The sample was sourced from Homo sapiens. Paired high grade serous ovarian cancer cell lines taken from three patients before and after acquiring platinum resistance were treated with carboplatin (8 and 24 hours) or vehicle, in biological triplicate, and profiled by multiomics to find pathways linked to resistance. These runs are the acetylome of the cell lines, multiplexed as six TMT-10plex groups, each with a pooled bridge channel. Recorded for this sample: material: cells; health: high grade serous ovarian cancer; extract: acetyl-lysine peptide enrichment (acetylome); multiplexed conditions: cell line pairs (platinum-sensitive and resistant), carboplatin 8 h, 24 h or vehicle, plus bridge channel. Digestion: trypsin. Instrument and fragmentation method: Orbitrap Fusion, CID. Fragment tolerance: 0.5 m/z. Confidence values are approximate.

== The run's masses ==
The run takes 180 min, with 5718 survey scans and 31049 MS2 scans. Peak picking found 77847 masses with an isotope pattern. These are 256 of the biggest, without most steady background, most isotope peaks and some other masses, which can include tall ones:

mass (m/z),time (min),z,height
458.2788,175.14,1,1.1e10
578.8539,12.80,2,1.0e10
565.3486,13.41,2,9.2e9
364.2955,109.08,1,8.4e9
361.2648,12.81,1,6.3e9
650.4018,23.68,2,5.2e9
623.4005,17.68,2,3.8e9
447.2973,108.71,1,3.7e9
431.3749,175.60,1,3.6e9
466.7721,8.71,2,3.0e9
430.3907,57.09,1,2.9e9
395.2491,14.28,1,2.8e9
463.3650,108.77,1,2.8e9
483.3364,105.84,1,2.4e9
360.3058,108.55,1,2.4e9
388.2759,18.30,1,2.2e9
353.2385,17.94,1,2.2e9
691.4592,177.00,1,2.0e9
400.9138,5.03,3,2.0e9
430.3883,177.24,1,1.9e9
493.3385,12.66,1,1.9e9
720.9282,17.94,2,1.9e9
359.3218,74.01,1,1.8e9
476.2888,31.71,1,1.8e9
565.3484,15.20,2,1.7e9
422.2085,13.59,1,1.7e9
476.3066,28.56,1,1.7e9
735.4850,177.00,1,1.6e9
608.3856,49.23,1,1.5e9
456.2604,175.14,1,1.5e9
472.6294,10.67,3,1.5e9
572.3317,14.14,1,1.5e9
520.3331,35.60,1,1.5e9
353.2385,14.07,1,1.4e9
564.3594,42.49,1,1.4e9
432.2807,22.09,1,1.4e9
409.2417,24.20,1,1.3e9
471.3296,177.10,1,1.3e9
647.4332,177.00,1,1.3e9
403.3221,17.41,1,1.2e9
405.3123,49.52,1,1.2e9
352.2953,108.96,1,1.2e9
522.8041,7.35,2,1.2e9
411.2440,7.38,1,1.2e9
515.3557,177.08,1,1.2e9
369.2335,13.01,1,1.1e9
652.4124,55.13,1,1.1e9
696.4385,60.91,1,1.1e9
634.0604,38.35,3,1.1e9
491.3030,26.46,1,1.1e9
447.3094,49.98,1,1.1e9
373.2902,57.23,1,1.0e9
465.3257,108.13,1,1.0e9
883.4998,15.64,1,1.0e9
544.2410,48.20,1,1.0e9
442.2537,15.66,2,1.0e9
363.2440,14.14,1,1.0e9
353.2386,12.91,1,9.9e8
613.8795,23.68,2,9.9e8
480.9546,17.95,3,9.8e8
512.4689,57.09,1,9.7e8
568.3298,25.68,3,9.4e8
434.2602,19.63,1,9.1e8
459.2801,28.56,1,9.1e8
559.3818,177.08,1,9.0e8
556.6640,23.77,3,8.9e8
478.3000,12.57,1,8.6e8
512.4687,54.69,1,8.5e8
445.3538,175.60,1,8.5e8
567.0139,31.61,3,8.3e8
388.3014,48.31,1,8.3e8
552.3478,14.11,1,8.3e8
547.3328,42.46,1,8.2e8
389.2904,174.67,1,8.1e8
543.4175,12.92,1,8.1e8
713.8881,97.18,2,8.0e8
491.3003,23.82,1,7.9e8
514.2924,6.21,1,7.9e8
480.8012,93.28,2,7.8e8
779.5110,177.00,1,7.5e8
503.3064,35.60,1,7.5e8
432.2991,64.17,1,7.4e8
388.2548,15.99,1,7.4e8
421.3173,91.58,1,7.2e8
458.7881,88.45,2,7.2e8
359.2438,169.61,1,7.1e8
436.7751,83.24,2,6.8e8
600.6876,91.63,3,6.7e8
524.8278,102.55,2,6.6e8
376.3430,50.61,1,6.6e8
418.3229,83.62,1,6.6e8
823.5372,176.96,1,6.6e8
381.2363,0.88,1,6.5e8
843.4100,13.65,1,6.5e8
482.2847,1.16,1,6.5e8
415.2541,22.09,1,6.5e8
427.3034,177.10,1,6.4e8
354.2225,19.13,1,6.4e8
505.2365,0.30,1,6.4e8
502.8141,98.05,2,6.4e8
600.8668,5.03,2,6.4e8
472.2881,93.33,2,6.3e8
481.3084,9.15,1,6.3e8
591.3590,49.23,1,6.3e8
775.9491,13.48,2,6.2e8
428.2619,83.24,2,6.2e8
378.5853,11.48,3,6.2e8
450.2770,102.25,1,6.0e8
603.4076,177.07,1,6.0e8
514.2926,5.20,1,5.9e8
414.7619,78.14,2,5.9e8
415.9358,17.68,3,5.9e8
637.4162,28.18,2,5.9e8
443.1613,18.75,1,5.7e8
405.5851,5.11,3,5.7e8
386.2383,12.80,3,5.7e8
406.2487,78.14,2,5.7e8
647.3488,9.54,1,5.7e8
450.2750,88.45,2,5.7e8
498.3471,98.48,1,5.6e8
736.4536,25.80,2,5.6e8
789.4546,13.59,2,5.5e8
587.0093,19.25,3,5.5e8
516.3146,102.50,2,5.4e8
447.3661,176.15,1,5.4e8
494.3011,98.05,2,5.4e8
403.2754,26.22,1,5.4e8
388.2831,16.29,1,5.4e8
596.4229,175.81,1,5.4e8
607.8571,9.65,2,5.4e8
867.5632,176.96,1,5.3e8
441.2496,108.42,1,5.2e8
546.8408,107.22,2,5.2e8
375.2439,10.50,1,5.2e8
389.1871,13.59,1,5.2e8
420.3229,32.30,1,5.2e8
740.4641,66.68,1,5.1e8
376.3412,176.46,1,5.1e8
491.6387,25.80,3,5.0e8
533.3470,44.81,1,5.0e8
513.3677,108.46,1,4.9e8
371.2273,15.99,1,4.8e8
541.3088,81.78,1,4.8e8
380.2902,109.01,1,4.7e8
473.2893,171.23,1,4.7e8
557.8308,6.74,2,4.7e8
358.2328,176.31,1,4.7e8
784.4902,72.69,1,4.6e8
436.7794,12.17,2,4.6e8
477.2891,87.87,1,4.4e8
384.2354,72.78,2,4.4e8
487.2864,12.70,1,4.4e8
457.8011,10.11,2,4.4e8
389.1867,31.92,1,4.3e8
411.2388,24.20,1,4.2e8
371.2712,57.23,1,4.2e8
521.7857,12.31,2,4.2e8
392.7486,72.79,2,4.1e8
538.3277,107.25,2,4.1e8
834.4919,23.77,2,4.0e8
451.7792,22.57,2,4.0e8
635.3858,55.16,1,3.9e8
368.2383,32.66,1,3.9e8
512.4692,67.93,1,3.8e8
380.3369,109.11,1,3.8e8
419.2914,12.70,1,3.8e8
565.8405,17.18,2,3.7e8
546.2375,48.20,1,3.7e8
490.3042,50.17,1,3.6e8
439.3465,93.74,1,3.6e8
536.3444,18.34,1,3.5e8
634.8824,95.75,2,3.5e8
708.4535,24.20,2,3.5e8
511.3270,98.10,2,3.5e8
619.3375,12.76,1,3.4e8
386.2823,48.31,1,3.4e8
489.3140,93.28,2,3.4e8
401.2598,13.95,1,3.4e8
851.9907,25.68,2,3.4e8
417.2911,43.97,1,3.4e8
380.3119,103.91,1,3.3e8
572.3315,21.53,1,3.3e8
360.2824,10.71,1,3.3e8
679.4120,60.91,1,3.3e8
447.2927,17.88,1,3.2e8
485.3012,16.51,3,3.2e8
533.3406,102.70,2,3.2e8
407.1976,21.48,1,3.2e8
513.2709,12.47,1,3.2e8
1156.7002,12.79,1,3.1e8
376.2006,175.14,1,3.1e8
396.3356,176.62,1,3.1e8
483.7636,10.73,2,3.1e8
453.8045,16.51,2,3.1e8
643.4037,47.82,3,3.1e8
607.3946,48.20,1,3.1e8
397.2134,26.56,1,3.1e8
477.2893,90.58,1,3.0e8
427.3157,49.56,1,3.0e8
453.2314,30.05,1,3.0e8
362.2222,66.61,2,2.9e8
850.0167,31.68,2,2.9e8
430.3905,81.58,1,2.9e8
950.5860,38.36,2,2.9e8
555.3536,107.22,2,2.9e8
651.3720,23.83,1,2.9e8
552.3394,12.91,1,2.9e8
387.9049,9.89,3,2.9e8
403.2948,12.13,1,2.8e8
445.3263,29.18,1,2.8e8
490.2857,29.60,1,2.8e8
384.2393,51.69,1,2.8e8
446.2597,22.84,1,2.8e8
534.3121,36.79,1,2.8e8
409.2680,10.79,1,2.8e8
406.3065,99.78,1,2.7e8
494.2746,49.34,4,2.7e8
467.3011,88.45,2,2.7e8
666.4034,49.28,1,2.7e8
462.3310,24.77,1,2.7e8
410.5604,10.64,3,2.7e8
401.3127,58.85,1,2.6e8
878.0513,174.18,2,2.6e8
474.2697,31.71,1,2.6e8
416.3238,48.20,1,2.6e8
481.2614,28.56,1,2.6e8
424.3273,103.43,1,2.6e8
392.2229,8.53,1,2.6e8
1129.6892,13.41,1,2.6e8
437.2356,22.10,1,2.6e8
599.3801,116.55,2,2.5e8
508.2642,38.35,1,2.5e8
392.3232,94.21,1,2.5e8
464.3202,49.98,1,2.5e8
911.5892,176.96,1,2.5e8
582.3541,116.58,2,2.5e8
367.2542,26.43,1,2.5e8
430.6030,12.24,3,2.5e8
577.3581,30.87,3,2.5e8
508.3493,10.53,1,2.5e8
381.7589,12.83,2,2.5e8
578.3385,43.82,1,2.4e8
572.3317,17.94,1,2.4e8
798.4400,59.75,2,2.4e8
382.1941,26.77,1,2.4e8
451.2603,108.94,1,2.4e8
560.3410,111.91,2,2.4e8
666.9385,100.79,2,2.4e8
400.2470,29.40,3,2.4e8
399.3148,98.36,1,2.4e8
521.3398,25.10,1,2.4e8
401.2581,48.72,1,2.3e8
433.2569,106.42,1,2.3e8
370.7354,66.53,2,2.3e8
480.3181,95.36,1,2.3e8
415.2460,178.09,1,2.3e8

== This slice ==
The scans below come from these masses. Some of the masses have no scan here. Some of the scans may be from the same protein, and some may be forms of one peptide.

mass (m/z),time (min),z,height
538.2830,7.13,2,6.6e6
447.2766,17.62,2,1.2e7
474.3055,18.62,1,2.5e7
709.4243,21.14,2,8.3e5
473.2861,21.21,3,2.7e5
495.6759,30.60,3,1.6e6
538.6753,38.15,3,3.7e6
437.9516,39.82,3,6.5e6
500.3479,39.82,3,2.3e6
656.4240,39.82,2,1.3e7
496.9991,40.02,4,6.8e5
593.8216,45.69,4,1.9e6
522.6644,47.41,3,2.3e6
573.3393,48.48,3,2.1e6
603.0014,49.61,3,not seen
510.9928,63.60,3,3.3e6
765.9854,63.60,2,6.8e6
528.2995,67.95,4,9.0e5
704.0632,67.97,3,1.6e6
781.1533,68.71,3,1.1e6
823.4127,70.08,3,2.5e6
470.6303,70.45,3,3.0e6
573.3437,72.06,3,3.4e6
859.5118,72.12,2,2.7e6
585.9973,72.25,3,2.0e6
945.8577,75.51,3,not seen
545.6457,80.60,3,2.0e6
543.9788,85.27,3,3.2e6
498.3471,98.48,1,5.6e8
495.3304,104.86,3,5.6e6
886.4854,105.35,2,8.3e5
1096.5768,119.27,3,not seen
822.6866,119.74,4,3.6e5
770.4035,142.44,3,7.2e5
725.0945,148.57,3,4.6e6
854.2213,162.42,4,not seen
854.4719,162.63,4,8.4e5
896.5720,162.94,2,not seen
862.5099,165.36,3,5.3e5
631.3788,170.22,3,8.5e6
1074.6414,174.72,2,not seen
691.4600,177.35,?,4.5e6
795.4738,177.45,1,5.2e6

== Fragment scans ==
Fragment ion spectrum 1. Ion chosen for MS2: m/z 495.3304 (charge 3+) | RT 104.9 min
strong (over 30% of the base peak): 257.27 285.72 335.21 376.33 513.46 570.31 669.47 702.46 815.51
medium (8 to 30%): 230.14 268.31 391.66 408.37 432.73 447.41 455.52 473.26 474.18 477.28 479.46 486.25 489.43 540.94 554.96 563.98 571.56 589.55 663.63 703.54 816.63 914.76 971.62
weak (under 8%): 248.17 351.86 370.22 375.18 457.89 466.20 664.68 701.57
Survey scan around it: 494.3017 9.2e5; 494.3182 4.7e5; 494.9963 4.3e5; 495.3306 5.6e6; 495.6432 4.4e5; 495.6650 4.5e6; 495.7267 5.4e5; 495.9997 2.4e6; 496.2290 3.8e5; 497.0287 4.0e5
Interpreted peaks: 376.33 (y1 +K(tmt)), 513.46 (y2 +H), 257.27 (y2++), 570.31 (y3 +G), 285.72 (y3++), 669.47 (y4 +V), 335.21 (y4++), 391.66 (y5++ +L), 571.56 (y8++ +VFL), 589.55 (b3 +(tmt)-IVF), 702.46 (b4 +L), 351.86 (b4++), 815.51 (b5 +L), 408.37 (b5++), 914.76 (b6 +V), 457.89 (b6++), 971.62 (b7 +G), 486.25 (b7++), 554.96 (b8++ +H), 477.28 (b7-H2O++), 489.43 (parent-H2O+++), 703.54 (b4 isotope), 816.63 (b5 isotope)
Putative IDs:
- (tmt)-IVFLLVGHK(tmt), very likely, 95%
Protein: Ras-related protein Rab-39A (RAB39A, Q14964)

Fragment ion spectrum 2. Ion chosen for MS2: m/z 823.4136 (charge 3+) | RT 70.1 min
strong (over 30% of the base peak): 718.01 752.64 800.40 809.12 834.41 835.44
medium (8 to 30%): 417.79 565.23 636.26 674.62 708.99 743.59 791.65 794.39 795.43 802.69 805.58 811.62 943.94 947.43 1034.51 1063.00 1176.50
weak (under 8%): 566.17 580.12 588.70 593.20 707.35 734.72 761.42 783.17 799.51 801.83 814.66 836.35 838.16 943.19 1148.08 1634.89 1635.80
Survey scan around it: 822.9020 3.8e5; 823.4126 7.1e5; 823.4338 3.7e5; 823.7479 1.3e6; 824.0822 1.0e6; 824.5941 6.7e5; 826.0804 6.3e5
Interpreted peaks: 565.23 (y4), 636.26 (y5 +A), 834.41 (y7 +PT), 417.79 (y7++), 947.43 (y8 +L), 1034.51 (y9 +S), 838.16 (y16++), 593.20 (b3 +(tmt)-SFE), 707.35 (b4 +N), 794.39 (b5 +S), 1176.50 (b9), 588.70 (b9++), 674.62 (b11++ +GN), 718.01 (b12++ +S), 1634.89 (b14 +SL), 1063.00 (b19++), 708.99 (b12-H2O++), 809.12 (b14-H2O++), 943.94 (b17-H2O++ or b17-NH3++), 566.17 (y4 isotope), 795.43 (b5 isotope), 835.44 (y7 isotope), 1635.80 (b14 isotope)
Putative IDs:
- (tmt)-SFENSPGDLGNSSLPTAGYK(ac)R, near certain, 99%
Protein: Protein AF-10 (MLLT10, P55197)

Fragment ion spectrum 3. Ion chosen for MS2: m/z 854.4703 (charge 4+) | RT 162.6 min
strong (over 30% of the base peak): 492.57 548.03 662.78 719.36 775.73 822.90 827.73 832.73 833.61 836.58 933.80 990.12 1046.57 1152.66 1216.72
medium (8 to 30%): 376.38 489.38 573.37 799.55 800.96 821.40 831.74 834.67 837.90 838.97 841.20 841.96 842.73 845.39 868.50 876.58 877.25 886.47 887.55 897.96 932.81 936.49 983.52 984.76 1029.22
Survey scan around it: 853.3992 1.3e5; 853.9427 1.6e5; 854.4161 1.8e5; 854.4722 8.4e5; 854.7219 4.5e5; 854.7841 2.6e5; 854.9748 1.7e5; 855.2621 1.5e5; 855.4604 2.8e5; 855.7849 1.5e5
Interpreted peaks: 376.38 (y1 +K(tmt)), 489.38 (y2 +L), 886.47 (y5 +PYH), 983.52 (y6 +P), 492.57 (y6++), 662.78 (y9++ +PDQ), 775.73 (y11++ +LL), 936.49 (y14++ +HAL), 1029.22 (y15++ +W), 877.25 (b14++), 933.80 (b15++ +L), 990.12 (b16++ +L), 1046.57 (b17++ +L), 1152.66 (b19++ +PD), 1216.72 (b20++ +Q)
Putative IDs:
- (tmt)-NLSSDDAN(deam)VLVWHALLLPDQPPYHLK(tmt), toss-up, 50%
- (tmt)-N(deam)LSSDDANVLVWHALLLPDQPPYHLK(tmt), long shot, 15%
- (tmt)-NLSSDDANVLVWHALLLPDQ(deam)PPYHLK(tmt), long shot, 10%
- something else, long shot, 25%
The peaks do not settle the modification site.
Protein: Ubiquitin/ISG15-conjugating enzyme E2 L6 (UBE2L6, O14933), if the peptide is right

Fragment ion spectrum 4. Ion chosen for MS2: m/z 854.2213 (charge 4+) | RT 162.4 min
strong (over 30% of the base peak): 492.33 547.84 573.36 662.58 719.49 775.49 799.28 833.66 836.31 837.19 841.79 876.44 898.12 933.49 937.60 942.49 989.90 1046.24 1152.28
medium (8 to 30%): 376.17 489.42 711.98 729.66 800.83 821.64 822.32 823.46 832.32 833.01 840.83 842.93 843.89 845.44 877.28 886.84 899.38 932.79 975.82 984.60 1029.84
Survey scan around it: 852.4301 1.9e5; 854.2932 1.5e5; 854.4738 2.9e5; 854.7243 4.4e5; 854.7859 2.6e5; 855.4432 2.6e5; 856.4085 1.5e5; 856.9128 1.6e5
Interpreted peaks: 376.17 (y1 +K(tmt)), 489.42 (y2 +L), 492.33 (y6++), 662.58 (y9++ +PDQ), 775.49 (y11++ +LL), 840.83 (b13++), 876.44 (b14++ +A), 933.49 (b15++ +L), 989.90 (b16++ +L), 1046.24 (b17++ +L), 1152.28 (b19++ +PD)
Putative IDs:
- (tmt)-NLSSDDANVLVWHALLLPDQPPYHLK(tmt), near certain, 99%
Protein: Ubiquitin/ISG15-conjugating enzyme E2 L6 (UBE2L6, O14933)

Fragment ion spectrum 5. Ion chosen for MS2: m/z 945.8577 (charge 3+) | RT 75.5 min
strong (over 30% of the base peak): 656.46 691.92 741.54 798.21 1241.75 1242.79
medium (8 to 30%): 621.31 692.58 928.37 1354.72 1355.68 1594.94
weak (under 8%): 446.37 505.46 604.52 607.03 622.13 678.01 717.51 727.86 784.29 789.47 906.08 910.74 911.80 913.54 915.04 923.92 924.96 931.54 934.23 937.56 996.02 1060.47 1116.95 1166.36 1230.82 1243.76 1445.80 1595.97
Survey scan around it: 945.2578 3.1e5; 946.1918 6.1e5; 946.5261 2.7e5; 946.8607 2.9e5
Interpreted peaks: 505.46 (y2 +EK(tmt)), 604.52 (y3 +V), 717.51 (y4 +L), 1241.75 (y8), 621.31 (y8++), 1354.72 (y9 +I), 678.01 (y9++), 727.86 (y10++ +V), 607.03 (b9++), 656.46 (b10++ +V), 691.92 (b11++ +A), 741.54 (b12++ +V), 1594.94 (b13 +I), 798.21 (b13++), 996.02 (b16++ +PEK(ac)), 1116.95 (b18++ +QL), 1166.36 (b19++ +V), 1230.82 (b20++ +E), 1242.79 (y8 isotope), 1355.68 (y9 isotope), 1595.97 (b13 isotope)
Putative IDs:
- (tmt)-AETQNTHSNVAVIPEK(ac)QLVEK(tmt), near certain, 99%
Protein: Zinc finger protein 292 (ZNF292, O60281)

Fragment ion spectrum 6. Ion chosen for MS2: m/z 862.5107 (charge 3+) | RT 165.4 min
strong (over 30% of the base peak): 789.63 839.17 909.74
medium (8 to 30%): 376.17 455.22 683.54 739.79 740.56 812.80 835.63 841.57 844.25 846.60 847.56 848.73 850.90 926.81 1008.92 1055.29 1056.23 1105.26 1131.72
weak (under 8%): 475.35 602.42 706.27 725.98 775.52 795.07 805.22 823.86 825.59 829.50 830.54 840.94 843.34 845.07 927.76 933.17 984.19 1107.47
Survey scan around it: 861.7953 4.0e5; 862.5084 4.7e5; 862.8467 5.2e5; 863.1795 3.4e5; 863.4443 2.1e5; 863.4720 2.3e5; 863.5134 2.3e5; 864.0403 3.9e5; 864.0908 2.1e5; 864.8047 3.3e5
Interpreted peaks: 376.17 (y1 +K(tmt)), 602.42 (y3 +PE), 812.80 (y5 +PL), 909.74 (y6 +P), 1008.92 (y7 +V), 1131.72 (b7), 683.54 (b9++ +PH), 739.79 (b10++ +I), 789.63 (b11++ +V), 839.17 (b12++ +V)
Putative IDs:
- (tmt)-SYLLVYYPHIVVPPLPEK(tmt), near certain, 99%
Protein: Sorting nexin-4 (SNX4, O95219)

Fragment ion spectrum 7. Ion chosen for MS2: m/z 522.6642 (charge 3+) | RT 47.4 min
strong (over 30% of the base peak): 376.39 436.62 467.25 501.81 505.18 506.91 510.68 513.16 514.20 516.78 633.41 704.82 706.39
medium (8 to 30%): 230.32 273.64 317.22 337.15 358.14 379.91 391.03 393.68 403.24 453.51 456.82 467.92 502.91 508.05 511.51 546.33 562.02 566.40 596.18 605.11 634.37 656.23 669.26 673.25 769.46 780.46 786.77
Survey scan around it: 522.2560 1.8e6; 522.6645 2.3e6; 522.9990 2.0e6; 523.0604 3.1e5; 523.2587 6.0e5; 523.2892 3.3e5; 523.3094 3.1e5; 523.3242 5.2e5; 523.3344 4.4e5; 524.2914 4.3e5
Interpreted peaks: 376.39 (y1 +K(tmt)), 633.41 (y3 +SK(ac)), 317.22 (y3++), 780.46 (y4 +F), 391.03 (y4++), 673.25 (b4), 337.15 (b4++), 393.68 (b5++ +L), 467.25 (b6++ +F), 510.68 (b7++ +S), 596.18 (b8++ +K(ac)), 358.14 (a1 or y1-H2O), 546.33 (y2 or a3), 516.78 (parent-H2O+++), 634.37 (y3 isotope)
Putative IDs:
- (tmt)-RTSVLFSK(ac)K(tmt), near certain, 99%
Protein: Peregrin (BRPF1, P55201)

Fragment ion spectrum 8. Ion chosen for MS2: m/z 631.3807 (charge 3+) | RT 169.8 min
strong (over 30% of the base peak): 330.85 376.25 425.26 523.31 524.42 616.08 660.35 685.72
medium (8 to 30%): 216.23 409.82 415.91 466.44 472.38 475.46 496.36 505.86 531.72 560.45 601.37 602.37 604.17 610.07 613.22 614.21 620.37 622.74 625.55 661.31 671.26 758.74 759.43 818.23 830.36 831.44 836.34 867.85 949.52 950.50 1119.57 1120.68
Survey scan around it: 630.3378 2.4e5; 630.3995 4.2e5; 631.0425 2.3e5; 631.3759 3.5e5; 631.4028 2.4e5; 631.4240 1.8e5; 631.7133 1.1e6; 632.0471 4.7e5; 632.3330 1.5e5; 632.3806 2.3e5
Interpreted peaks: 376.25 (y1 +K(tmt)), 523.31 (y2 +F), 660.35 (y3 +H), 330.85 (y3++), 830.36 (y5 +GL), 415.91 (y5++), 472.38 (y6++ +I), 836.34 (b5), 949.52 (b6 +L), 475.46 (b6++), 531.72 (b7++ +I), 1119.57 (b8 +G), 560.45 (b8++), 685.72 (b10++ +LH), 466.44 (b6-H2O++), 625.55 (parent-H2O+++), 524.42 (y2 isotope), 661.31 (y3 isotope), 831.44 (y5 isotope), 950.50 (b6 isotope)
Putative IDs:
- (tmt)-C(cam)LVFSLIGLHFK(tmt), near certain, 99%
Protein: Protein mago nashi homolog 2 (MAGOHB, Q96A72) (or a close relative)

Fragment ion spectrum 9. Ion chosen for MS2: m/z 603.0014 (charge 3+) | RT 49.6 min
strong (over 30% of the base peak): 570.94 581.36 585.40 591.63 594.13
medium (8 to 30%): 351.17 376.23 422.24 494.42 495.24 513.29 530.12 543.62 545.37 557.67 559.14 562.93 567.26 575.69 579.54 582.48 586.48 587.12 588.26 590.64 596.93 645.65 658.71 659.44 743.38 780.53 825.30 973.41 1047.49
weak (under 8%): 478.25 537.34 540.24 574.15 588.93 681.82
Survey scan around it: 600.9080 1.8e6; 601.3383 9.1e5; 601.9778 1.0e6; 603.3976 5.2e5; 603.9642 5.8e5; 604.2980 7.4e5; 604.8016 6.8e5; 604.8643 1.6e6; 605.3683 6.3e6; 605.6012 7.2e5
Interpreted peaks: none made
Putative IDs: unidentified

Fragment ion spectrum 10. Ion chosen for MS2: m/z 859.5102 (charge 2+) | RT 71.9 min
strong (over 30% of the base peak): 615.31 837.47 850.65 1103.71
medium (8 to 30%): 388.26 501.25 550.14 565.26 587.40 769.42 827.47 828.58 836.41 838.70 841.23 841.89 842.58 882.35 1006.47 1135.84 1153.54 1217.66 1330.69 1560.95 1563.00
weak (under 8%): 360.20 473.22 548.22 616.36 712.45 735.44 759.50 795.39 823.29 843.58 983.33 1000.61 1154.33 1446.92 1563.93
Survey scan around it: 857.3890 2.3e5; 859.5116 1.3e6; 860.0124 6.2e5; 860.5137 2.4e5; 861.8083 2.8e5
Interpreted peaks: 565.26 (y5), 735.44 (y6 +K(ac)), 836.41 (y7 +T), 1006.47 (y9 +GL), 1103.71 (y10 +P), 1217.66 (y11 +N), 1330.69 (y12 +L), 388.26 (b2 +(tmt)-GT), 501.25 (b3 +L), 615.31 (b4 +N), 712.45 (b5 +P), 769.42 (b6 +G), 882.35 (b7 +L), 1153.54 (b9 +TK(ac)), 1446.92 (b12 +PPV), 548.22 (y5-NH3), 360.20 (a2), 473.22 (a3), 587.40 (a4), 850.65 (parent-H2O++), 616.36 (b4 isotope)
Putative IDs:
- (tmt)-GTLNPGLTK(ac)PPVPR, near certain, 99%
Protein: Mastermind-like protein 1 (MAML1, Q92585)

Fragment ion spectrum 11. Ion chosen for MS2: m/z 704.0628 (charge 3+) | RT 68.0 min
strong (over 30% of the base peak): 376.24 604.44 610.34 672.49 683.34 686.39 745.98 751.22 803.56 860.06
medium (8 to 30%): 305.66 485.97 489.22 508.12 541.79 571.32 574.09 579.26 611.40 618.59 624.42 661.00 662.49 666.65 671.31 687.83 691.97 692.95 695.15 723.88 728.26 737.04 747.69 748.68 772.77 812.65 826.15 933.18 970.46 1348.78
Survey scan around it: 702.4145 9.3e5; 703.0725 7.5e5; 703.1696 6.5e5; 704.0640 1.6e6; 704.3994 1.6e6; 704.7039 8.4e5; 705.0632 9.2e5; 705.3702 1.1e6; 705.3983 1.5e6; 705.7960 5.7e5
Interpreted peaks: 376.24 (y1 +K(tmt)), 610.34 (y3 +PH), 305.66 (y3++), 571.32 (y7++), 691.97 (y9++ +LE), 812.65 (y11++ +LQ), 604.44 (y13+++ +AD), 728.26 (b5), 970.46 (b7 +LE), 485.97 (b7++), 751.22 (b11++), 579.26 (b13+++ +PH), 803.56 (y11-H2O++), 611.40 (y3 isotope)
Putative IDs:
- (tmt)-AADLQLEMTQK(ac)PHK(tmt), very likely, 90%
Protein: Branched-chain-amino-acid aminotransferase, mitochondrial (BCAT2, O15382)

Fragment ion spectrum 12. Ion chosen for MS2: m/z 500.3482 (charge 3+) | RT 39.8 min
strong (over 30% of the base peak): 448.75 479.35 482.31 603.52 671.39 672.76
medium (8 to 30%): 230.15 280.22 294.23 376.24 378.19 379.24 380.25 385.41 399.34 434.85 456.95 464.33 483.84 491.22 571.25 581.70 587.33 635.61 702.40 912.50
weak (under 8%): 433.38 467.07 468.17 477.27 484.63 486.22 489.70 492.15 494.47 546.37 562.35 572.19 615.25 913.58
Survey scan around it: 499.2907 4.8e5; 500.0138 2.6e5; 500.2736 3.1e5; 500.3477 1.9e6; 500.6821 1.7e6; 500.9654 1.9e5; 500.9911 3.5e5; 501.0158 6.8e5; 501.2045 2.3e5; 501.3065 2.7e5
Interpreted peaks: 376.24 (y1 +K(tmt)), 546.37 (y2 +K(ac)), 603.52 (y3 +G), 702.40 (y4 +V), 912.50 (y6 +PL), 456.95 (y6++), 587.33 (b1 +(tmt)-K(tmt)), 294.23 (b1++), 399.34 (b3++ +PL), 448.75 (b4++ +V), 477.27 (b5++ +G), 562.35 (b6++ +K(ac)), 468.17 (b5-H2O++), 494.47 (parent-H2O+++), 913.58 (y6 isotope)
Putative IDs:
- (tmt)-K(tmt)PLVGK(ac)K(tmt), near certain, 99%
Protein: Large ribosomal subunit protein uL4 (RPL4, P36578)

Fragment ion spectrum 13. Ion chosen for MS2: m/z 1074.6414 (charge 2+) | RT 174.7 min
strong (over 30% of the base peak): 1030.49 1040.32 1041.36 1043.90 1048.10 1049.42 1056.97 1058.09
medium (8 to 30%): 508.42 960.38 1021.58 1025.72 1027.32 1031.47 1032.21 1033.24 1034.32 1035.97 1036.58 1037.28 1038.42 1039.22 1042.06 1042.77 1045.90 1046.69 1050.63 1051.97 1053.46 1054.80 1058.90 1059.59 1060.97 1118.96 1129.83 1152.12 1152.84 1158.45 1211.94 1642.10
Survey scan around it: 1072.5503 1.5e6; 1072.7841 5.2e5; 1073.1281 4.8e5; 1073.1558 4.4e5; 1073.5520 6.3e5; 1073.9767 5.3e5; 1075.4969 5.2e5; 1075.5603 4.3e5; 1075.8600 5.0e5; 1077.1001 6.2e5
Interpreted peaks: 508.42 (b2 +(tmt)-FM), 1030.49 (b8), 1158.45 (b10 +GA), 1059.59 (a9), 1031.47 (b8 isotope)
Putative IDs:
- (tmt)-FMPAGLIAGASLLMVAK(tmt), toss-up, 60%
- something else, toss-up, 40%
Protein: Transmembrane protein 14C (TMEM14C, Q9P0S9), if the peptide is right

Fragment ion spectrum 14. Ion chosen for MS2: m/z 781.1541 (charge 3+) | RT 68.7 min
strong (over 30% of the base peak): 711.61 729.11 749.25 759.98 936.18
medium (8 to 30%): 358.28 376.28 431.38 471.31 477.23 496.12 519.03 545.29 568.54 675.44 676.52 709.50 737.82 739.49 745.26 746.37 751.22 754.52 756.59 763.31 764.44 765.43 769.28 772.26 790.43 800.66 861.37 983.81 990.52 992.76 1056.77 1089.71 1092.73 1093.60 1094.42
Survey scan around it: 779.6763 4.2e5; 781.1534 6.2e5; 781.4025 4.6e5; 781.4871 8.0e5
Interpreted peaks: 376.28 (y1 +K(tmt)), 790.43 (y3 +GK(tmt)), 431.38 (y4++ +A), 990.52 (y5 +E), 1089.71 (y6 +V), 936.18 (y13++), 992.76 (y14++ +L), 358.28 (b1 +(tmt)-Q), 471.31 (b2 +L), 477.23 (b6++), 676.52 (b10++), 765.43 (b5-H2O), 519.03 (b7-H2O++), 983.81 (b14++ or y14-H2O++)
Putative IDs:
- (tmt)-QLPSQK(ac)TVVVEAGK(tmt)K(tmt), near certain, 99%
Protein: TOX high mobility group box family member 4 (TOX4, O94842)

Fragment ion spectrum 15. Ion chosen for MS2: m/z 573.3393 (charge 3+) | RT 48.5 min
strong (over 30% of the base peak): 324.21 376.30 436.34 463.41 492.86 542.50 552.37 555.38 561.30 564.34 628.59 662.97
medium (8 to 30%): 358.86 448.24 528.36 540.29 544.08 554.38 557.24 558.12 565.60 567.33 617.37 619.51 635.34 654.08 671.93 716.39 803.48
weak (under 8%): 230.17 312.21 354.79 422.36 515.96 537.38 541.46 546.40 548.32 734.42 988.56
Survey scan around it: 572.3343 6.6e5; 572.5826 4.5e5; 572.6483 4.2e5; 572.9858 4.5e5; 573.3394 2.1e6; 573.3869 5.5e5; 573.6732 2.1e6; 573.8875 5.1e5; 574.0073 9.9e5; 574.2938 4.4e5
Interpreted peaks: 376.30 (y1 +K(tmt)), 463.41 (y2 +S), 564.34 (y3 +T), 635.34 (y4 +A), 734.42 (y5 +V), 354.79 (b4++), 436.34 (b5++ +Y), 492.86 (b6++ +L), 542.50 (b7++ +V), 628.59 (b9++ +AT), 671.93 (b10++ +S), 546.40 (y3-H2O), 617.37 (y4-H2O), 716.39 (y5-H2O), 358.86 (y5-H2O++), 662.97 (b10-H2O++), 619.51 (y9++ or b9-H2O++)
Putative IDs:
- (tmt)-HNNLYLVATSK(tmt), near certain, 99%
Protein: AP-1 complex subunit mu-1 (AP1M1, Q9BXS5)

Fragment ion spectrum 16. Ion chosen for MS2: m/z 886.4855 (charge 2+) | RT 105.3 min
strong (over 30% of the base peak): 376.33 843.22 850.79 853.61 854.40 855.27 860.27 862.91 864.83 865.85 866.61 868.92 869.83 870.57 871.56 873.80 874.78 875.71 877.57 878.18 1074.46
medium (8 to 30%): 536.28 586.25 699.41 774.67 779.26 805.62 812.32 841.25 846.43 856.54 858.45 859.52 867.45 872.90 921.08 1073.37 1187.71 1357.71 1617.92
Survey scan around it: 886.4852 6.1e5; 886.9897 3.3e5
Interpreted peaks: 376.33 (y1 +K(tmt)), 536.28 (y2 +C(cam)), 812.32 (y4 +YI), 1073.37 (y6 +TC(cam)), 586.25 (b2 +(tmt)-WK(ac)), 699.41 (b3 +L), 877.57 (parent-H2O++)
Putative IDs:
- (tmt)-WK(ac)LTC(cam)YIC(cam)K(tmt), toss-up, 45%
- (tmt)-WK(ac)LTC(cam)YLC(cam)K(tmt), toss-up, 45%
These differ only by I and L, which have the same mass.
Protein: Peregrin (BRPF1, P55201) (or a close relative)

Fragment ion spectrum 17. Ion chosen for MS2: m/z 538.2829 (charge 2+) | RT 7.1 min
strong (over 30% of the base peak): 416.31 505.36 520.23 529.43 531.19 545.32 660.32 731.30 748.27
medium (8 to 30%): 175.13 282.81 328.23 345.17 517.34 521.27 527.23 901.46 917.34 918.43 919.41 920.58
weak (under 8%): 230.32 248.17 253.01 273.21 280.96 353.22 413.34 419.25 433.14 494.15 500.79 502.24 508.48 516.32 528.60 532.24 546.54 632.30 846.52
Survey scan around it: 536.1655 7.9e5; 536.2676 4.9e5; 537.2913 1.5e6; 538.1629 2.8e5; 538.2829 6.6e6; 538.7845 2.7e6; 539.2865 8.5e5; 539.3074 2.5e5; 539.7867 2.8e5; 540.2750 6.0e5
Interpreted peaks: 175.13 (y1 +R), 416.31 (y3 +AK(ac)), 545.32 (y4 +E), 273.21 (y4++), 660.32 (y5 +D), 531.19 (b3 +(tmt)-DAD), 901.46 (b6 +EAK(ac)), 328.23 (y2-NH3), 527.23 (y4-H2O), 632.30 (a4), 345.17 (b1 or y2), 731.30 (y6 or b5), 529.43 (parent-H2O++), 532.24 (b3 isotope)
Putative IDs:
- (tmt)-DADEAK(ac)R, near certain, 99%
Protein: Aspartate aminotransferase, mitochondrial (GOT2, P00505)

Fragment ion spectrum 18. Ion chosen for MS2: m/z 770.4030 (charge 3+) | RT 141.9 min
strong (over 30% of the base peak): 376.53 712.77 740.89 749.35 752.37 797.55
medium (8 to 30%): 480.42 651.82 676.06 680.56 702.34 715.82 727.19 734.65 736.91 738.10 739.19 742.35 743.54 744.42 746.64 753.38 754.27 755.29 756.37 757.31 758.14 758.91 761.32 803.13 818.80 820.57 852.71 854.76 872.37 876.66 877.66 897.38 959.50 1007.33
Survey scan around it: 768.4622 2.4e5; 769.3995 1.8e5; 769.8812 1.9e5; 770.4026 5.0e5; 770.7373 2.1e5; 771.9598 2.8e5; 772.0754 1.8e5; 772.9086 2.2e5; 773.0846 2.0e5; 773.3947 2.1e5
Interpreted peaks: 702.34 (y5), 1007.33 (y8 +GFT), 676.06 (y11++ +PFV), 959.50 (b7), 651.82 (b10++ +PFV), 680.56 (b11++ +G)
Putative IDs:
- (tmt)-AFVGNQLPFVGFTYYSNR, very likely, 90%
Protein: Rho-associated protein kinase 1 (ROCK1, Q13464)

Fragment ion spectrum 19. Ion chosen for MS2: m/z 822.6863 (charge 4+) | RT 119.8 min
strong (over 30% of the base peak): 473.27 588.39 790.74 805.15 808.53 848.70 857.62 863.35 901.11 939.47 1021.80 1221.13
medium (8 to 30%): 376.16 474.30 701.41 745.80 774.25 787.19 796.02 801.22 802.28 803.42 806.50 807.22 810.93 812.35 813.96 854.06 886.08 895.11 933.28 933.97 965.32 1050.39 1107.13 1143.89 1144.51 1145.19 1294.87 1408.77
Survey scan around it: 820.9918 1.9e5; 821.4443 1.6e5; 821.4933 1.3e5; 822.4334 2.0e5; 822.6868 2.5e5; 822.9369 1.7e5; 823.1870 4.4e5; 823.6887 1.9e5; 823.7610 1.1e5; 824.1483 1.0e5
Interpreted peaks: 376.16 (y1 +K(tmt)), 473.27 (y2 +P), 588.39 (y3 +D), 701.41 (y4 +L), 848.70 (y5 +F), 965.32 (b15++), 1021.80 (b16++ +L), 1050.39 (b17++ +G), 1107.13 (b18++ +N), 863.35 (b21+++ +GK(ac)F), 901.11 (b22+++ +L), 939.47 (b23+++ or y23+++), 474.30 (y2 isotope)
Putative IDs:
- (tmt)-IEGYEDQVLITEHGDLGNGK(ac)FLDPK(tmt), very likely, 90%
Protein: F-actin-capping protein subunit alpha-2 (CAPZA2, P47755)

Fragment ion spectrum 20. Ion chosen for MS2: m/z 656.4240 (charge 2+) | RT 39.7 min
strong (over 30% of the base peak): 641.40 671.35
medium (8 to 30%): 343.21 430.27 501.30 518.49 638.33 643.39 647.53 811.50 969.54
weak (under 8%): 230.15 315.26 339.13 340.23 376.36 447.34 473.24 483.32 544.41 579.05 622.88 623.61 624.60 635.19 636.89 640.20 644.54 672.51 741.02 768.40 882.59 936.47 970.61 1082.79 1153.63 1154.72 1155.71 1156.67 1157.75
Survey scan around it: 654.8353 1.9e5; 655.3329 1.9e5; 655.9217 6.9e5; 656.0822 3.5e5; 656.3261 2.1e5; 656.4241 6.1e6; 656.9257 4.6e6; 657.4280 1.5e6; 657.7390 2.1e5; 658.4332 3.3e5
Interpreted peaks: 376.36 (y1 +K(tmt)), 447.34 (y2 +A), 544.41 (y3 +P), 641.40 (y4 +P), 811.50 (y5 +K(ac)), 882.59 (y6 +A), 969.54 (y7 +S), 343.21 (b1 +(tmt)-L), 430.27 (b2 +S), 501.30 (b3 +A), 671.35 (b4 +K(ac)), 768.40 (b5 +P), 936.47 (b7 +PA), 483.32 (b3-H2O), 315.26 (a1), 473.24 (a3), 643.39 (a4), 647.53 (parent-H2O++), 672.51 (b4 isotope), 970.61 (y7 isotope)
Putative IDs:
- (tmt)-LSAK(ac)PPAK(tmt), near certain, 99%
Protein: Non-histone chromosomal protein HMG-14 (HMGN1, P05114)

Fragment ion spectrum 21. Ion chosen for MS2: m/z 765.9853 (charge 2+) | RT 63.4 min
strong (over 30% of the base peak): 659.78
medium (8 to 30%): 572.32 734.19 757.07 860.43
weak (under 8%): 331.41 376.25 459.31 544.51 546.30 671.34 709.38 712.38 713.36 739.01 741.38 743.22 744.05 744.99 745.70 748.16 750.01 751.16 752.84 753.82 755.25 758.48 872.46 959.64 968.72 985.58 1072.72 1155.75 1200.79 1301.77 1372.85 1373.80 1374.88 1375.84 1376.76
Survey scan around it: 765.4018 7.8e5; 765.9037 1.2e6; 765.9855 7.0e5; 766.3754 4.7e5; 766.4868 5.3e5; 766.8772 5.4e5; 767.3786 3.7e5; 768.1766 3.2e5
Interpreted peaks: 376.25 (y1 +K(tmt)), 546.30 (y2 +K(ac)), 860.43 (y5 +SNL), 959.64 (y6 +V), 1072.72 (y7 +L), 1200.79 (y8 +Q), 331.41 (b1 +(tmt)-T), 459.31 (b2 +Q), 572.32 (b3 +L), 671.34 (b4 +V), 758.48 (b5 +S), 872.46 (b6 +N), 985.58 (b7 +L), 1155.75 (b8 +K(ac)), 741.38 (b5-NH3), 757.07 (parent-H2O++)
Putative IDs:
- (tmt)-TQLVSNLK(ac)K(tmt), near certain, 99%
Protein: Aspartate aminotransferase, mitochondrial (GOT2, P00505)

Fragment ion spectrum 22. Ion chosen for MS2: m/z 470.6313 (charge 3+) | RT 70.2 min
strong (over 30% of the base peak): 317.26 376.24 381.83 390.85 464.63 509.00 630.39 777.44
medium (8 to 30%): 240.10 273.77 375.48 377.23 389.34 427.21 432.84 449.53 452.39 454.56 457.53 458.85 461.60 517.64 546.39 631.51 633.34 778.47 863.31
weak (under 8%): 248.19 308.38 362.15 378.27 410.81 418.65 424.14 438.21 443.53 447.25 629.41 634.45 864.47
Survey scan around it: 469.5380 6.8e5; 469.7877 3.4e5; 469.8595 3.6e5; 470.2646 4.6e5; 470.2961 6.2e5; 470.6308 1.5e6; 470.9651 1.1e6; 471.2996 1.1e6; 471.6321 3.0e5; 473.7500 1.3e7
Relative to scan 7, this peptide measures about 156.10 Da lighter. Recurring here: scan 7's y1, y3, y3++ and y4++. Moved by the same mass, divided by the ion's charge: that scan's b6++ to 389.34 (b5++ here), b7++ to 432.84 (b6++ here), b8++ to 517.64 (b7++ here).
Interpreted peaks: 376.24 (y1 +K(tmt)), 546.39 (y2 +K(ac)), 273.77 (y2++), 633.34 (y3 +S), 317.26 (y3++), 390.85 (y4++ +F), 447.25 (y5++ +L), 630.39 (b4), 777.44 (b5 +F), 389.34 (b5++), 432.84 (b6++ +S), 517.64 (b7++ +K(ac)), 381.83 (y4-H2O++), 438.21 (y5-H2O++), 509.00 (b7-H2O++), 464.63 (parent-H2O+++), 377.23 (y1 isotope), 631.51 (b4 isotope), 634.45 (y3 isotope), 778.47 (b5 isotope)
Putative IDs:
- (tmt)-TSVLFSK(ac)K(tmt), near certain, 99%
Protein: Peregrin (BRPF1, P55201)

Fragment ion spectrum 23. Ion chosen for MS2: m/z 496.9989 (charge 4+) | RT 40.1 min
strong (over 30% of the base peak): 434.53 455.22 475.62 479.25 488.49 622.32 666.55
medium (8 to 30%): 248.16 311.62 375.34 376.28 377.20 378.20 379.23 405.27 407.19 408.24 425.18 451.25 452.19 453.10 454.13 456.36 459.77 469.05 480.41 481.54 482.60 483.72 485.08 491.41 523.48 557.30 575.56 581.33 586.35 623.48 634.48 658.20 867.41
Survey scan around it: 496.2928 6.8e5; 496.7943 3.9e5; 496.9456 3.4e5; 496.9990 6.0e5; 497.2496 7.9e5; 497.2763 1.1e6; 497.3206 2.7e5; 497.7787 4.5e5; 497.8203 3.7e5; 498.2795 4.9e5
Interpreted peaks: 434.53 (y4), 581.33 (y5 +F), 634.48 (b8++), 557.30 (a3), 575.56 (y9++ or b12+++)
Putative IDs:
- (tmt)-LNQHNHFFHFDGSR, toss-up, 55%
- something else, toss-up, 45%
Protein: E3 ubiquitin-protein ligase AMFR (AMFR, Q9UKV5), if the peptide is right

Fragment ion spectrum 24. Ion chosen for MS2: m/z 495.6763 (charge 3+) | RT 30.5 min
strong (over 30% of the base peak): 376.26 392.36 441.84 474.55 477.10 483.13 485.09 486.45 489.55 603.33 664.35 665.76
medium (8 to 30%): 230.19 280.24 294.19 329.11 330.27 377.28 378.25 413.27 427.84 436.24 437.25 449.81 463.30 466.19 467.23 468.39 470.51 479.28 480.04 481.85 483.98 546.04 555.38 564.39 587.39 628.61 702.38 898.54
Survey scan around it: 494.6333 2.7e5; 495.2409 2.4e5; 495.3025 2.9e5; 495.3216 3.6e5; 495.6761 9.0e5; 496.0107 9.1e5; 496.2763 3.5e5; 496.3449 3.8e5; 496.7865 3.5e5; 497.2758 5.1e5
Interpreted peaks: 376.26 (y1 +K(tmt)), 603.33 (y3 +GK(ac)), 702.38 (y4 +V), 898.54 (y6 +PV), 449.81 (y6++), 587.39 (b1 +(tmt)-K(tmt)), 294.19 (b1++), 392.36 (b3++ +PV), 441.84 (b4++ +V), 470.51 (b5++ +G), 555.38 (b6++ +K(ac)), 489.55 (parent-H2O+++), 377.28 (y1 isotope)
Putative IDs:
- (tmt)-K(tmt)PVVGK(ac)K(tmt), near certain, 99%
Protein: Large ribosomal subunit protein uL4 (RPL4, P36578)

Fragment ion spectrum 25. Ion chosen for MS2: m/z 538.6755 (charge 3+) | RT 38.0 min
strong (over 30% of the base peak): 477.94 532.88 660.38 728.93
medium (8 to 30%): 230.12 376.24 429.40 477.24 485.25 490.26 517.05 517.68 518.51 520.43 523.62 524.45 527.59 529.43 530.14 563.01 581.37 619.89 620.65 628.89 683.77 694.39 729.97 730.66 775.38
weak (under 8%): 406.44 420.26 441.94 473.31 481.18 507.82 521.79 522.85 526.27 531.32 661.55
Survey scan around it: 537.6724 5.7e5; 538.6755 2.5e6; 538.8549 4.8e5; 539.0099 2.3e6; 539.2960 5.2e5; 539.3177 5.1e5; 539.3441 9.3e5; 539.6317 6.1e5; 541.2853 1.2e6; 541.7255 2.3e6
Interpreted peaks: 376.24 (y1 +K(tmt)), 490.26 (y2 +N), 660.38 (y3 +K(ac)), 775.38 (y4 +D), 420.26 (b5++), 477.94 (b6++ +D), 563.01 (b7++ +K(ac)), 619.89 (b8++ +N), 473.31 (y2-NH3), 481.18 (b2-H2O), 581.37 (b3-NH3), 532.88 (parent-H2O+++), 661.55 (y3 isotope)
Putative IDs:
- (tmt)-RLVIQDK(ac)NK(tmt), near certain, 99%
Protein: Large ribosomal subunit protein uL18 (RPL5, P46777)

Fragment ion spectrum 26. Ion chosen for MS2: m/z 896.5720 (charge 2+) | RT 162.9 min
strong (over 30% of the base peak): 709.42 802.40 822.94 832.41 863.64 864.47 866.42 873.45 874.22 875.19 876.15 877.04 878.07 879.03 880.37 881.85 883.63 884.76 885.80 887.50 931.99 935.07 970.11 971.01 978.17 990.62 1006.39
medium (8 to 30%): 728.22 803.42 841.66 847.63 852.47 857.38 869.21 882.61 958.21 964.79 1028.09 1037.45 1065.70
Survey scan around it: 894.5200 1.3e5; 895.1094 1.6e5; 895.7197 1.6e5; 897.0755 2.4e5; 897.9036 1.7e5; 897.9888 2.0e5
Interpreted peaks: 709.42 (y4), 1065.70 (b8-H2O), 887.50 (parent-H2O++)
Putative IDs:
- (tmt)-TLQTIALLGYLK(tmt), very likely, 90%
Protein: SWI/SNF-related matrix-associated actin-dependent regulator of chromatin subfamily A member 1 (SMARCA1, P28370)

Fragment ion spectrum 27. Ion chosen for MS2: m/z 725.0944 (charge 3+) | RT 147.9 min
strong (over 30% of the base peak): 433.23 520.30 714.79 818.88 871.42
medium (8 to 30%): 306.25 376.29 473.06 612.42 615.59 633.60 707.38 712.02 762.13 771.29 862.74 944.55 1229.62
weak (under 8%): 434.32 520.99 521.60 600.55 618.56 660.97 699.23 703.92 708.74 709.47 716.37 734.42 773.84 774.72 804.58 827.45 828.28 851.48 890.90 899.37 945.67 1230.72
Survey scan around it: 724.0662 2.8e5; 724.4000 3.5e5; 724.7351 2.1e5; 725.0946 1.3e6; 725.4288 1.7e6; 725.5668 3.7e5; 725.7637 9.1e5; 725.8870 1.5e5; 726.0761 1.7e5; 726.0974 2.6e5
Interpreted peaks: 376.29 (y1 +K(tmt)), 433.23 (y2 +G), 520.30 (y3 +S), 944.55 (y7), 473.06 (y7++), 851.48 (b5), 1229.62 (b8 +TNY), 615.59 (b8++), 771.29 (b11++ +PLT), 827.45 (b12++ +I), 871.42 (b13++ +S), 899.37 (b14++ +G), 716.37 (y5-H2O), 762.13 (b11-H2O++), 818.88 (b12-H2O++ or b12-NH3++), 434.32 (y2 isotope), 945.67 (y7 isotope), 1230.72 (b8 isotope)
Putative IDs:
- (tmt)-YIVFVTNYPLTISGK(tmt), near certain, 99%
Protein: Medium-chain acyl-CoA ligase ACSF2, mitochondrial (ACSF2, Q96CM8)

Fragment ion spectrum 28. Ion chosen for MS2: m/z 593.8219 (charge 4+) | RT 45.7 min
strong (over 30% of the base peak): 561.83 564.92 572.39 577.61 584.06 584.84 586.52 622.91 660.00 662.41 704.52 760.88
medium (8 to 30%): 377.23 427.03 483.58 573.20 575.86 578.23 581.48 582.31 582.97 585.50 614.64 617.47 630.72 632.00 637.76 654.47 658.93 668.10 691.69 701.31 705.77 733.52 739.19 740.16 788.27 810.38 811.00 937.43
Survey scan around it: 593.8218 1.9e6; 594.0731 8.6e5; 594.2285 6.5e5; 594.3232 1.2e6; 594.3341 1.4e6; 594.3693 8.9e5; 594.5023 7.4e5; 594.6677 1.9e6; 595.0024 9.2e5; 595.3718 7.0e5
Interpreted peaks: 788.27 (y6), 622.91 (y10++), 704.52 (y11++ +Y), 760.88 (y12++ +I), 810.38 (y13++ +V), 654.47 (b4), 427.03 (b6++ +VV), 483.58 (b7++ +I), 564.92 (b8++ +Y), 701.31 (b16+++)
Putative IDs:
- (tmt)-RNPGVVIYVNSRPC(cam)C(cam)VPR, near certain, 99%
Protein: Large ribosomal subunit protein mL43 (MRPL43, Q8N983)

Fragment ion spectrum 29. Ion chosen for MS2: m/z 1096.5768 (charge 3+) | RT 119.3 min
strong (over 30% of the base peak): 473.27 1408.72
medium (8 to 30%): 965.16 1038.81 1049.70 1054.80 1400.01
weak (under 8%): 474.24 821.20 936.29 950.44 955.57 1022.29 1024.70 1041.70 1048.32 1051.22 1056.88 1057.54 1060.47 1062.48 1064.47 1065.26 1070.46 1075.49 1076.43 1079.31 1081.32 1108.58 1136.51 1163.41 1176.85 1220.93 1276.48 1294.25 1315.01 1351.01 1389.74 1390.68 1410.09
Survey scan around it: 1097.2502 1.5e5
Interpreted peaks: 473.27 (y2 +PK(tmt)), 1075.49 (y7), 1176.85 (y19++), 1408.72 (y23++), 821.20 (b5), 936.29 (b6 +D), 1064.47 (b7 +Q), 1163.41 (b8 +V), 1276.48 (b9 +L), 1389.74 (b10 +I), 965.16 (b15++), 1049.70 (b17++ +LG), 1294.25 (b21++), 1057.54 (y7-H2O), 1054.80 (y17-NH3++), 474.24 (y2 isotope), 1076.43 (y7 isotope), 1390.68 (b10 isotope)
Putative IDs:
- (tmt)-IEGYEDQVLITEHGDLGNGK(ac)FLDPK(tmt), near certain, 99%
Protein: F-actin-capping protein subunit alpha-2 (CAPZA2, P47755)

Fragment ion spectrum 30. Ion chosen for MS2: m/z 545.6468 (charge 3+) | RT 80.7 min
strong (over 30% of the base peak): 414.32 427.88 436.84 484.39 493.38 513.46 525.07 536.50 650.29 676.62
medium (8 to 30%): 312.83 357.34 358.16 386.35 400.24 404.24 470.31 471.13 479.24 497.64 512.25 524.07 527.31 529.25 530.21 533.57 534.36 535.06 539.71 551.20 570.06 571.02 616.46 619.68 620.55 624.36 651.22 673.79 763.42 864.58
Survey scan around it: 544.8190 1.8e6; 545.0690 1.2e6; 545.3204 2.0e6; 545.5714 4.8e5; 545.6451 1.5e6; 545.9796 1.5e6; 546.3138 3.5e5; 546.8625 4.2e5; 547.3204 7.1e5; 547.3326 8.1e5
Interpreted peaks: 404.24 (y3 +TQR), 551.20 (y4 +F), 650.29 (y5 +V), 763.42 (y6 +I), 864.58 (y7 +T), 525.07 (b3 +(tmt)-SHA), 624.36 (b4 +V), 312.83 (b4++), 386.35 (b5++ +F), 436.84 (b6++ +T), 493.38 (b7++ +I), 616.46 (b9++ +VF), 427.88 (b6-H2O++), 484.39 (b7-H2O++), 539.71 (parent-H2O+++), 651.22 (y5 isotope)
Putative IDs:
- (tmt)-SHAVFTIVFTQR, near certain, 99%
Protein: Kinesin-like protein KIF1C (KIF1C, O43896)

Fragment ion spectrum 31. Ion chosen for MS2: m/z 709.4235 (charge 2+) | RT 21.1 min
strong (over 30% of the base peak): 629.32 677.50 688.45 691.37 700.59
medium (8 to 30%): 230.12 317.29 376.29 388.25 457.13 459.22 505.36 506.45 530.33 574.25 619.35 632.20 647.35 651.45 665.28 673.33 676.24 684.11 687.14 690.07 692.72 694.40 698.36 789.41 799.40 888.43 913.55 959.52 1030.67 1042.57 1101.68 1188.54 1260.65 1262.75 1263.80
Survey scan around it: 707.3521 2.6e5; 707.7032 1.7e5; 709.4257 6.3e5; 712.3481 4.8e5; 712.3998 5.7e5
Interpreted peaks: 376.29 (y1 +K(tmt)), 505.36 (y2 +E), 619.35 (y3 +N), 789.41 (y4 +K(ac)), 888.43 (y5 +V), 959.52 (y6 +A), 1030.67 (y7 +A), 1101.68 (y8 +A), 317.29 (b1 +(tmt)-S), 388.25 (b2 +A), 459.22 (b3 +A), 530.33 (b4 +A), 629.32 (b5 +V), 799.40 (b6 +K(ac)), 913.55 (b7 +N), 1042.57 (b8 +E), 700.59 (parent-H2O++)
Putative IDs:
- (tmt)-SAAAVK(ac)NEK(tmt), near certain, 99%
Protein: E3 ubiquitin-protein ligase RNF213 (RNF213, Q63HN8)

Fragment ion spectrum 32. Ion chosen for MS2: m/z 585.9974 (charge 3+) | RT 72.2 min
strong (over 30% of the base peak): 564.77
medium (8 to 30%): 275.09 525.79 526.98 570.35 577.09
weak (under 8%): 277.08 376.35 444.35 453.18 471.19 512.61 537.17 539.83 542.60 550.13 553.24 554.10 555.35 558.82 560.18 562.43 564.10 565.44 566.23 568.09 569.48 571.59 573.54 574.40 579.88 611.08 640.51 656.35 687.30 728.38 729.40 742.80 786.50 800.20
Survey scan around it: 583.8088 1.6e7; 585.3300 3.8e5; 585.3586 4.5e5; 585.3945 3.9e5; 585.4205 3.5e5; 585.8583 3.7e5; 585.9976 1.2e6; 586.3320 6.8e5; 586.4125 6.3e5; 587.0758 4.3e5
Interpreted peaks: 526.98 (b7++)
Putative IDs:
- (tmt)-RVVYSAFLM(ox)ATPR, very likely, 90%
Protein: 116 kDa U5 small nuclear ribonucleoprotein component (EFTUD2, Q15029)

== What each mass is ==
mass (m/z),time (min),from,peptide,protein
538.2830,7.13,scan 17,(tmt)-DADEAK(ac)R,GOT2
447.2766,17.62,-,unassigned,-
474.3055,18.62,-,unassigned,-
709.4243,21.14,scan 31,(tmt)-SAAAVK(ac)NEK(tmt),RNF213
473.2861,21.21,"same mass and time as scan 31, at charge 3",(tmt)-SAAAVK(ac)NEK(tmt),RNF213
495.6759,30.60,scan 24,(tmt)-K(tmt)PVVGK(ac)K(tmt),RPL4
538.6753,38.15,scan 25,(tmt)-RLVIQDK(ac)NK(tmt),RPL5
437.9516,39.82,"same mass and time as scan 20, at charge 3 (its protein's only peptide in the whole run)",(tmt)-LSAK(ac)PPAK(tmt),HMGN1 (rests on one peptide)
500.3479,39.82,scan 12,(tmt)-K(tmt)PLVGK(ac)K(tmt),RPL4
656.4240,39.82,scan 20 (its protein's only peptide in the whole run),(tmt)-LSAK(ac)PPAK(tmt),HMGN1 (rests on one peptide)
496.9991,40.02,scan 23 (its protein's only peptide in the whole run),(tmt)-LNQHNHFFHFDGSR (uncertain),"AMFR, if the peptide is right (rests on one peptide)"
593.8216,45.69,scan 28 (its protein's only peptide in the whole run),(tmt)-RNPGVVIYVNSRPC(cam)C(cam)VPR,MRPL43 (rests on one peptide)
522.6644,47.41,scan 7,(tmt)-RTSVLFSK(ac)K(tmt),BRPF1
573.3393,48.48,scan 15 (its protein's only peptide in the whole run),(tmt)-HNNLYLVATSK(tmt),AP1M1 (rests on one peptide)
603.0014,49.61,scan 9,unassigned,-
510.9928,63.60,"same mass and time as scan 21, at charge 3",(tmt)-TQLVSNLK(ac)K(tmt),GOT2
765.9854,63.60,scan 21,(tmt)-TQLVSNLK(ac)K(tmt),GOT2
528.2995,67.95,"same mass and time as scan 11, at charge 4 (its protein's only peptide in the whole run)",(tmt)-AADLQLEMTQK(ac)PHK(tmt),BCAT2 (rests on one peptide)
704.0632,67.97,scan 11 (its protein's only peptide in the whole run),(tmt)-AADLQLEMTQK(ac)PHK(tmt),BCAT2 (rests on one peptide)
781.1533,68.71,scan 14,(tmt)-QLPSQK(ac)TVVVEAGK(tmt)K(tmt),TOX4
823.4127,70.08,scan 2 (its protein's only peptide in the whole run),(tmt)-SFENSPGDLGNSSLPTAGYK(ac)R,MLLT10 (rests on one peptide)
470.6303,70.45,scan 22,(tmt)-TSVLFSK(ac)K(tmt),BRPF1
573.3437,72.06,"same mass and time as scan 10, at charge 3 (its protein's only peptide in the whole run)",(tmt)-GTLNPGLTK(ac)PPVPR,MAML1 (rests on one peptide)
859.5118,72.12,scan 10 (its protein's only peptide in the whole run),(tmt)-GTLNPGLTK(ac)PPVPR,MAML1 (rests on one peptide)
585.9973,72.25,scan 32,(tmt)-RVVYSAFLM(ox)ATPR,EFTUD2
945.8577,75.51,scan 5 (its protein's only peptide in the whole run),(tmt)-AETQNTHSNVAVIPEK(ac)QLVEK(tmt),ZNF292 (rests on one peptide)
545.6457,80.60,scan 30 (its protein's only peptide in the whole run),(tmt)-SHAVFTIVFTQR,KIF1C (rests on one peptide)
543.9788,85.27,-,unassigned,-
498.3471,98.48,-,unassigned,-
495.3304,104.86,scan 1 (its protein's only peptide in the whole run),(tmt)-IVFLLVGHK(tmt),RAB39A (rests on one peptide)
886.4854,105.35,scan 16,(tmt)-WK(ac)LTC(cam)YIC(cam)K(tmt) (I or L uncertain),BRPF1 (or a close relative)
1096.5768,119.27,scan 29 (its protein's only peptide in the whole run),(tmt)-IEGYEDQVLITEHGDLGNGK(ac)FLDPK(tmt),CAPZA2 (rests on one peptide)
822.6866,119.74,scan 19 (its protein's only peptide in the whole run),(tmt)-IEGYEDQVLITEHGDLGNGK(ac)FLDPK(tmt),CAPZA2 (rests on one peptide)
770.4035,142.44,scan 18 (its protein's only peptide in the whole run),(tmt)-AFVGNQLPFVGFTYYSNR,ROCK1 (rests on one peptide)
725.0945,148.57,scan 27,(tmt)-YIVFVTNYPLTISGK(tmt),ACSF2
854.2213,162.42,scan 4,(tmt)-NLSSDDANVLVWHALLLPDQPPYHLK(tmt),UBE2L6
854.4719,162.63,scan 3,(tmt)-NLSSDDAN(deam)VLVWHALLLPDQPPYHLK(tmt) (uncertain),"UBE2L6, if the peptide is right"
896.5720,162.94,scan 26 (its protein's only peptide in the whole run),(tmt)-TLQTIALLGYLK(tmt),SMARCA1 (rests on one peptide)
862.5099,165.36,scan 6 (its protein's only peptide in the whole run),(tmt)-SYLLVYYPHIVVPPLPEK(tmt),SNX4 (rests on one peptide)
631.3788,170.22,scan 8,(tmt)-C(cam)LVFSLIGLHFK(tmt),MAGOHB (or a close relative)
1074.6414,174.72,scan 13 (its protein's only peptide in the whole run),(tmt)-FMPAGLIAGASLLMVAK(tmt) (uncertain),"TMEM14C, if the peptide is right (rests on one peptide)"
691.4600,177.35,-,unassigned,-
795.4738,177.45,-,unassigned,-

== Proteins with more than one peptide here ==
- Scans 7, 16 and 22: 3 peptides of Peregrin (BRPF1, P55201). These scans cover residues 382-390 and 889-897 of its 1214 residues. 1 of the peptides could also come from a close relative.
- Scans 12 and 24: 2 peptides of Large ribosomal subunit protein uL4 (RPL4, P36578). These scans cover residues 375-381 and 394-400 of its 427 residues.
- Scans 17 and 21: 2 peptides of Aspartate aminotransferase, mitochondrial (GOT2, P00505). These scans cover residues 297-303 and 356-364 of its 430 residues.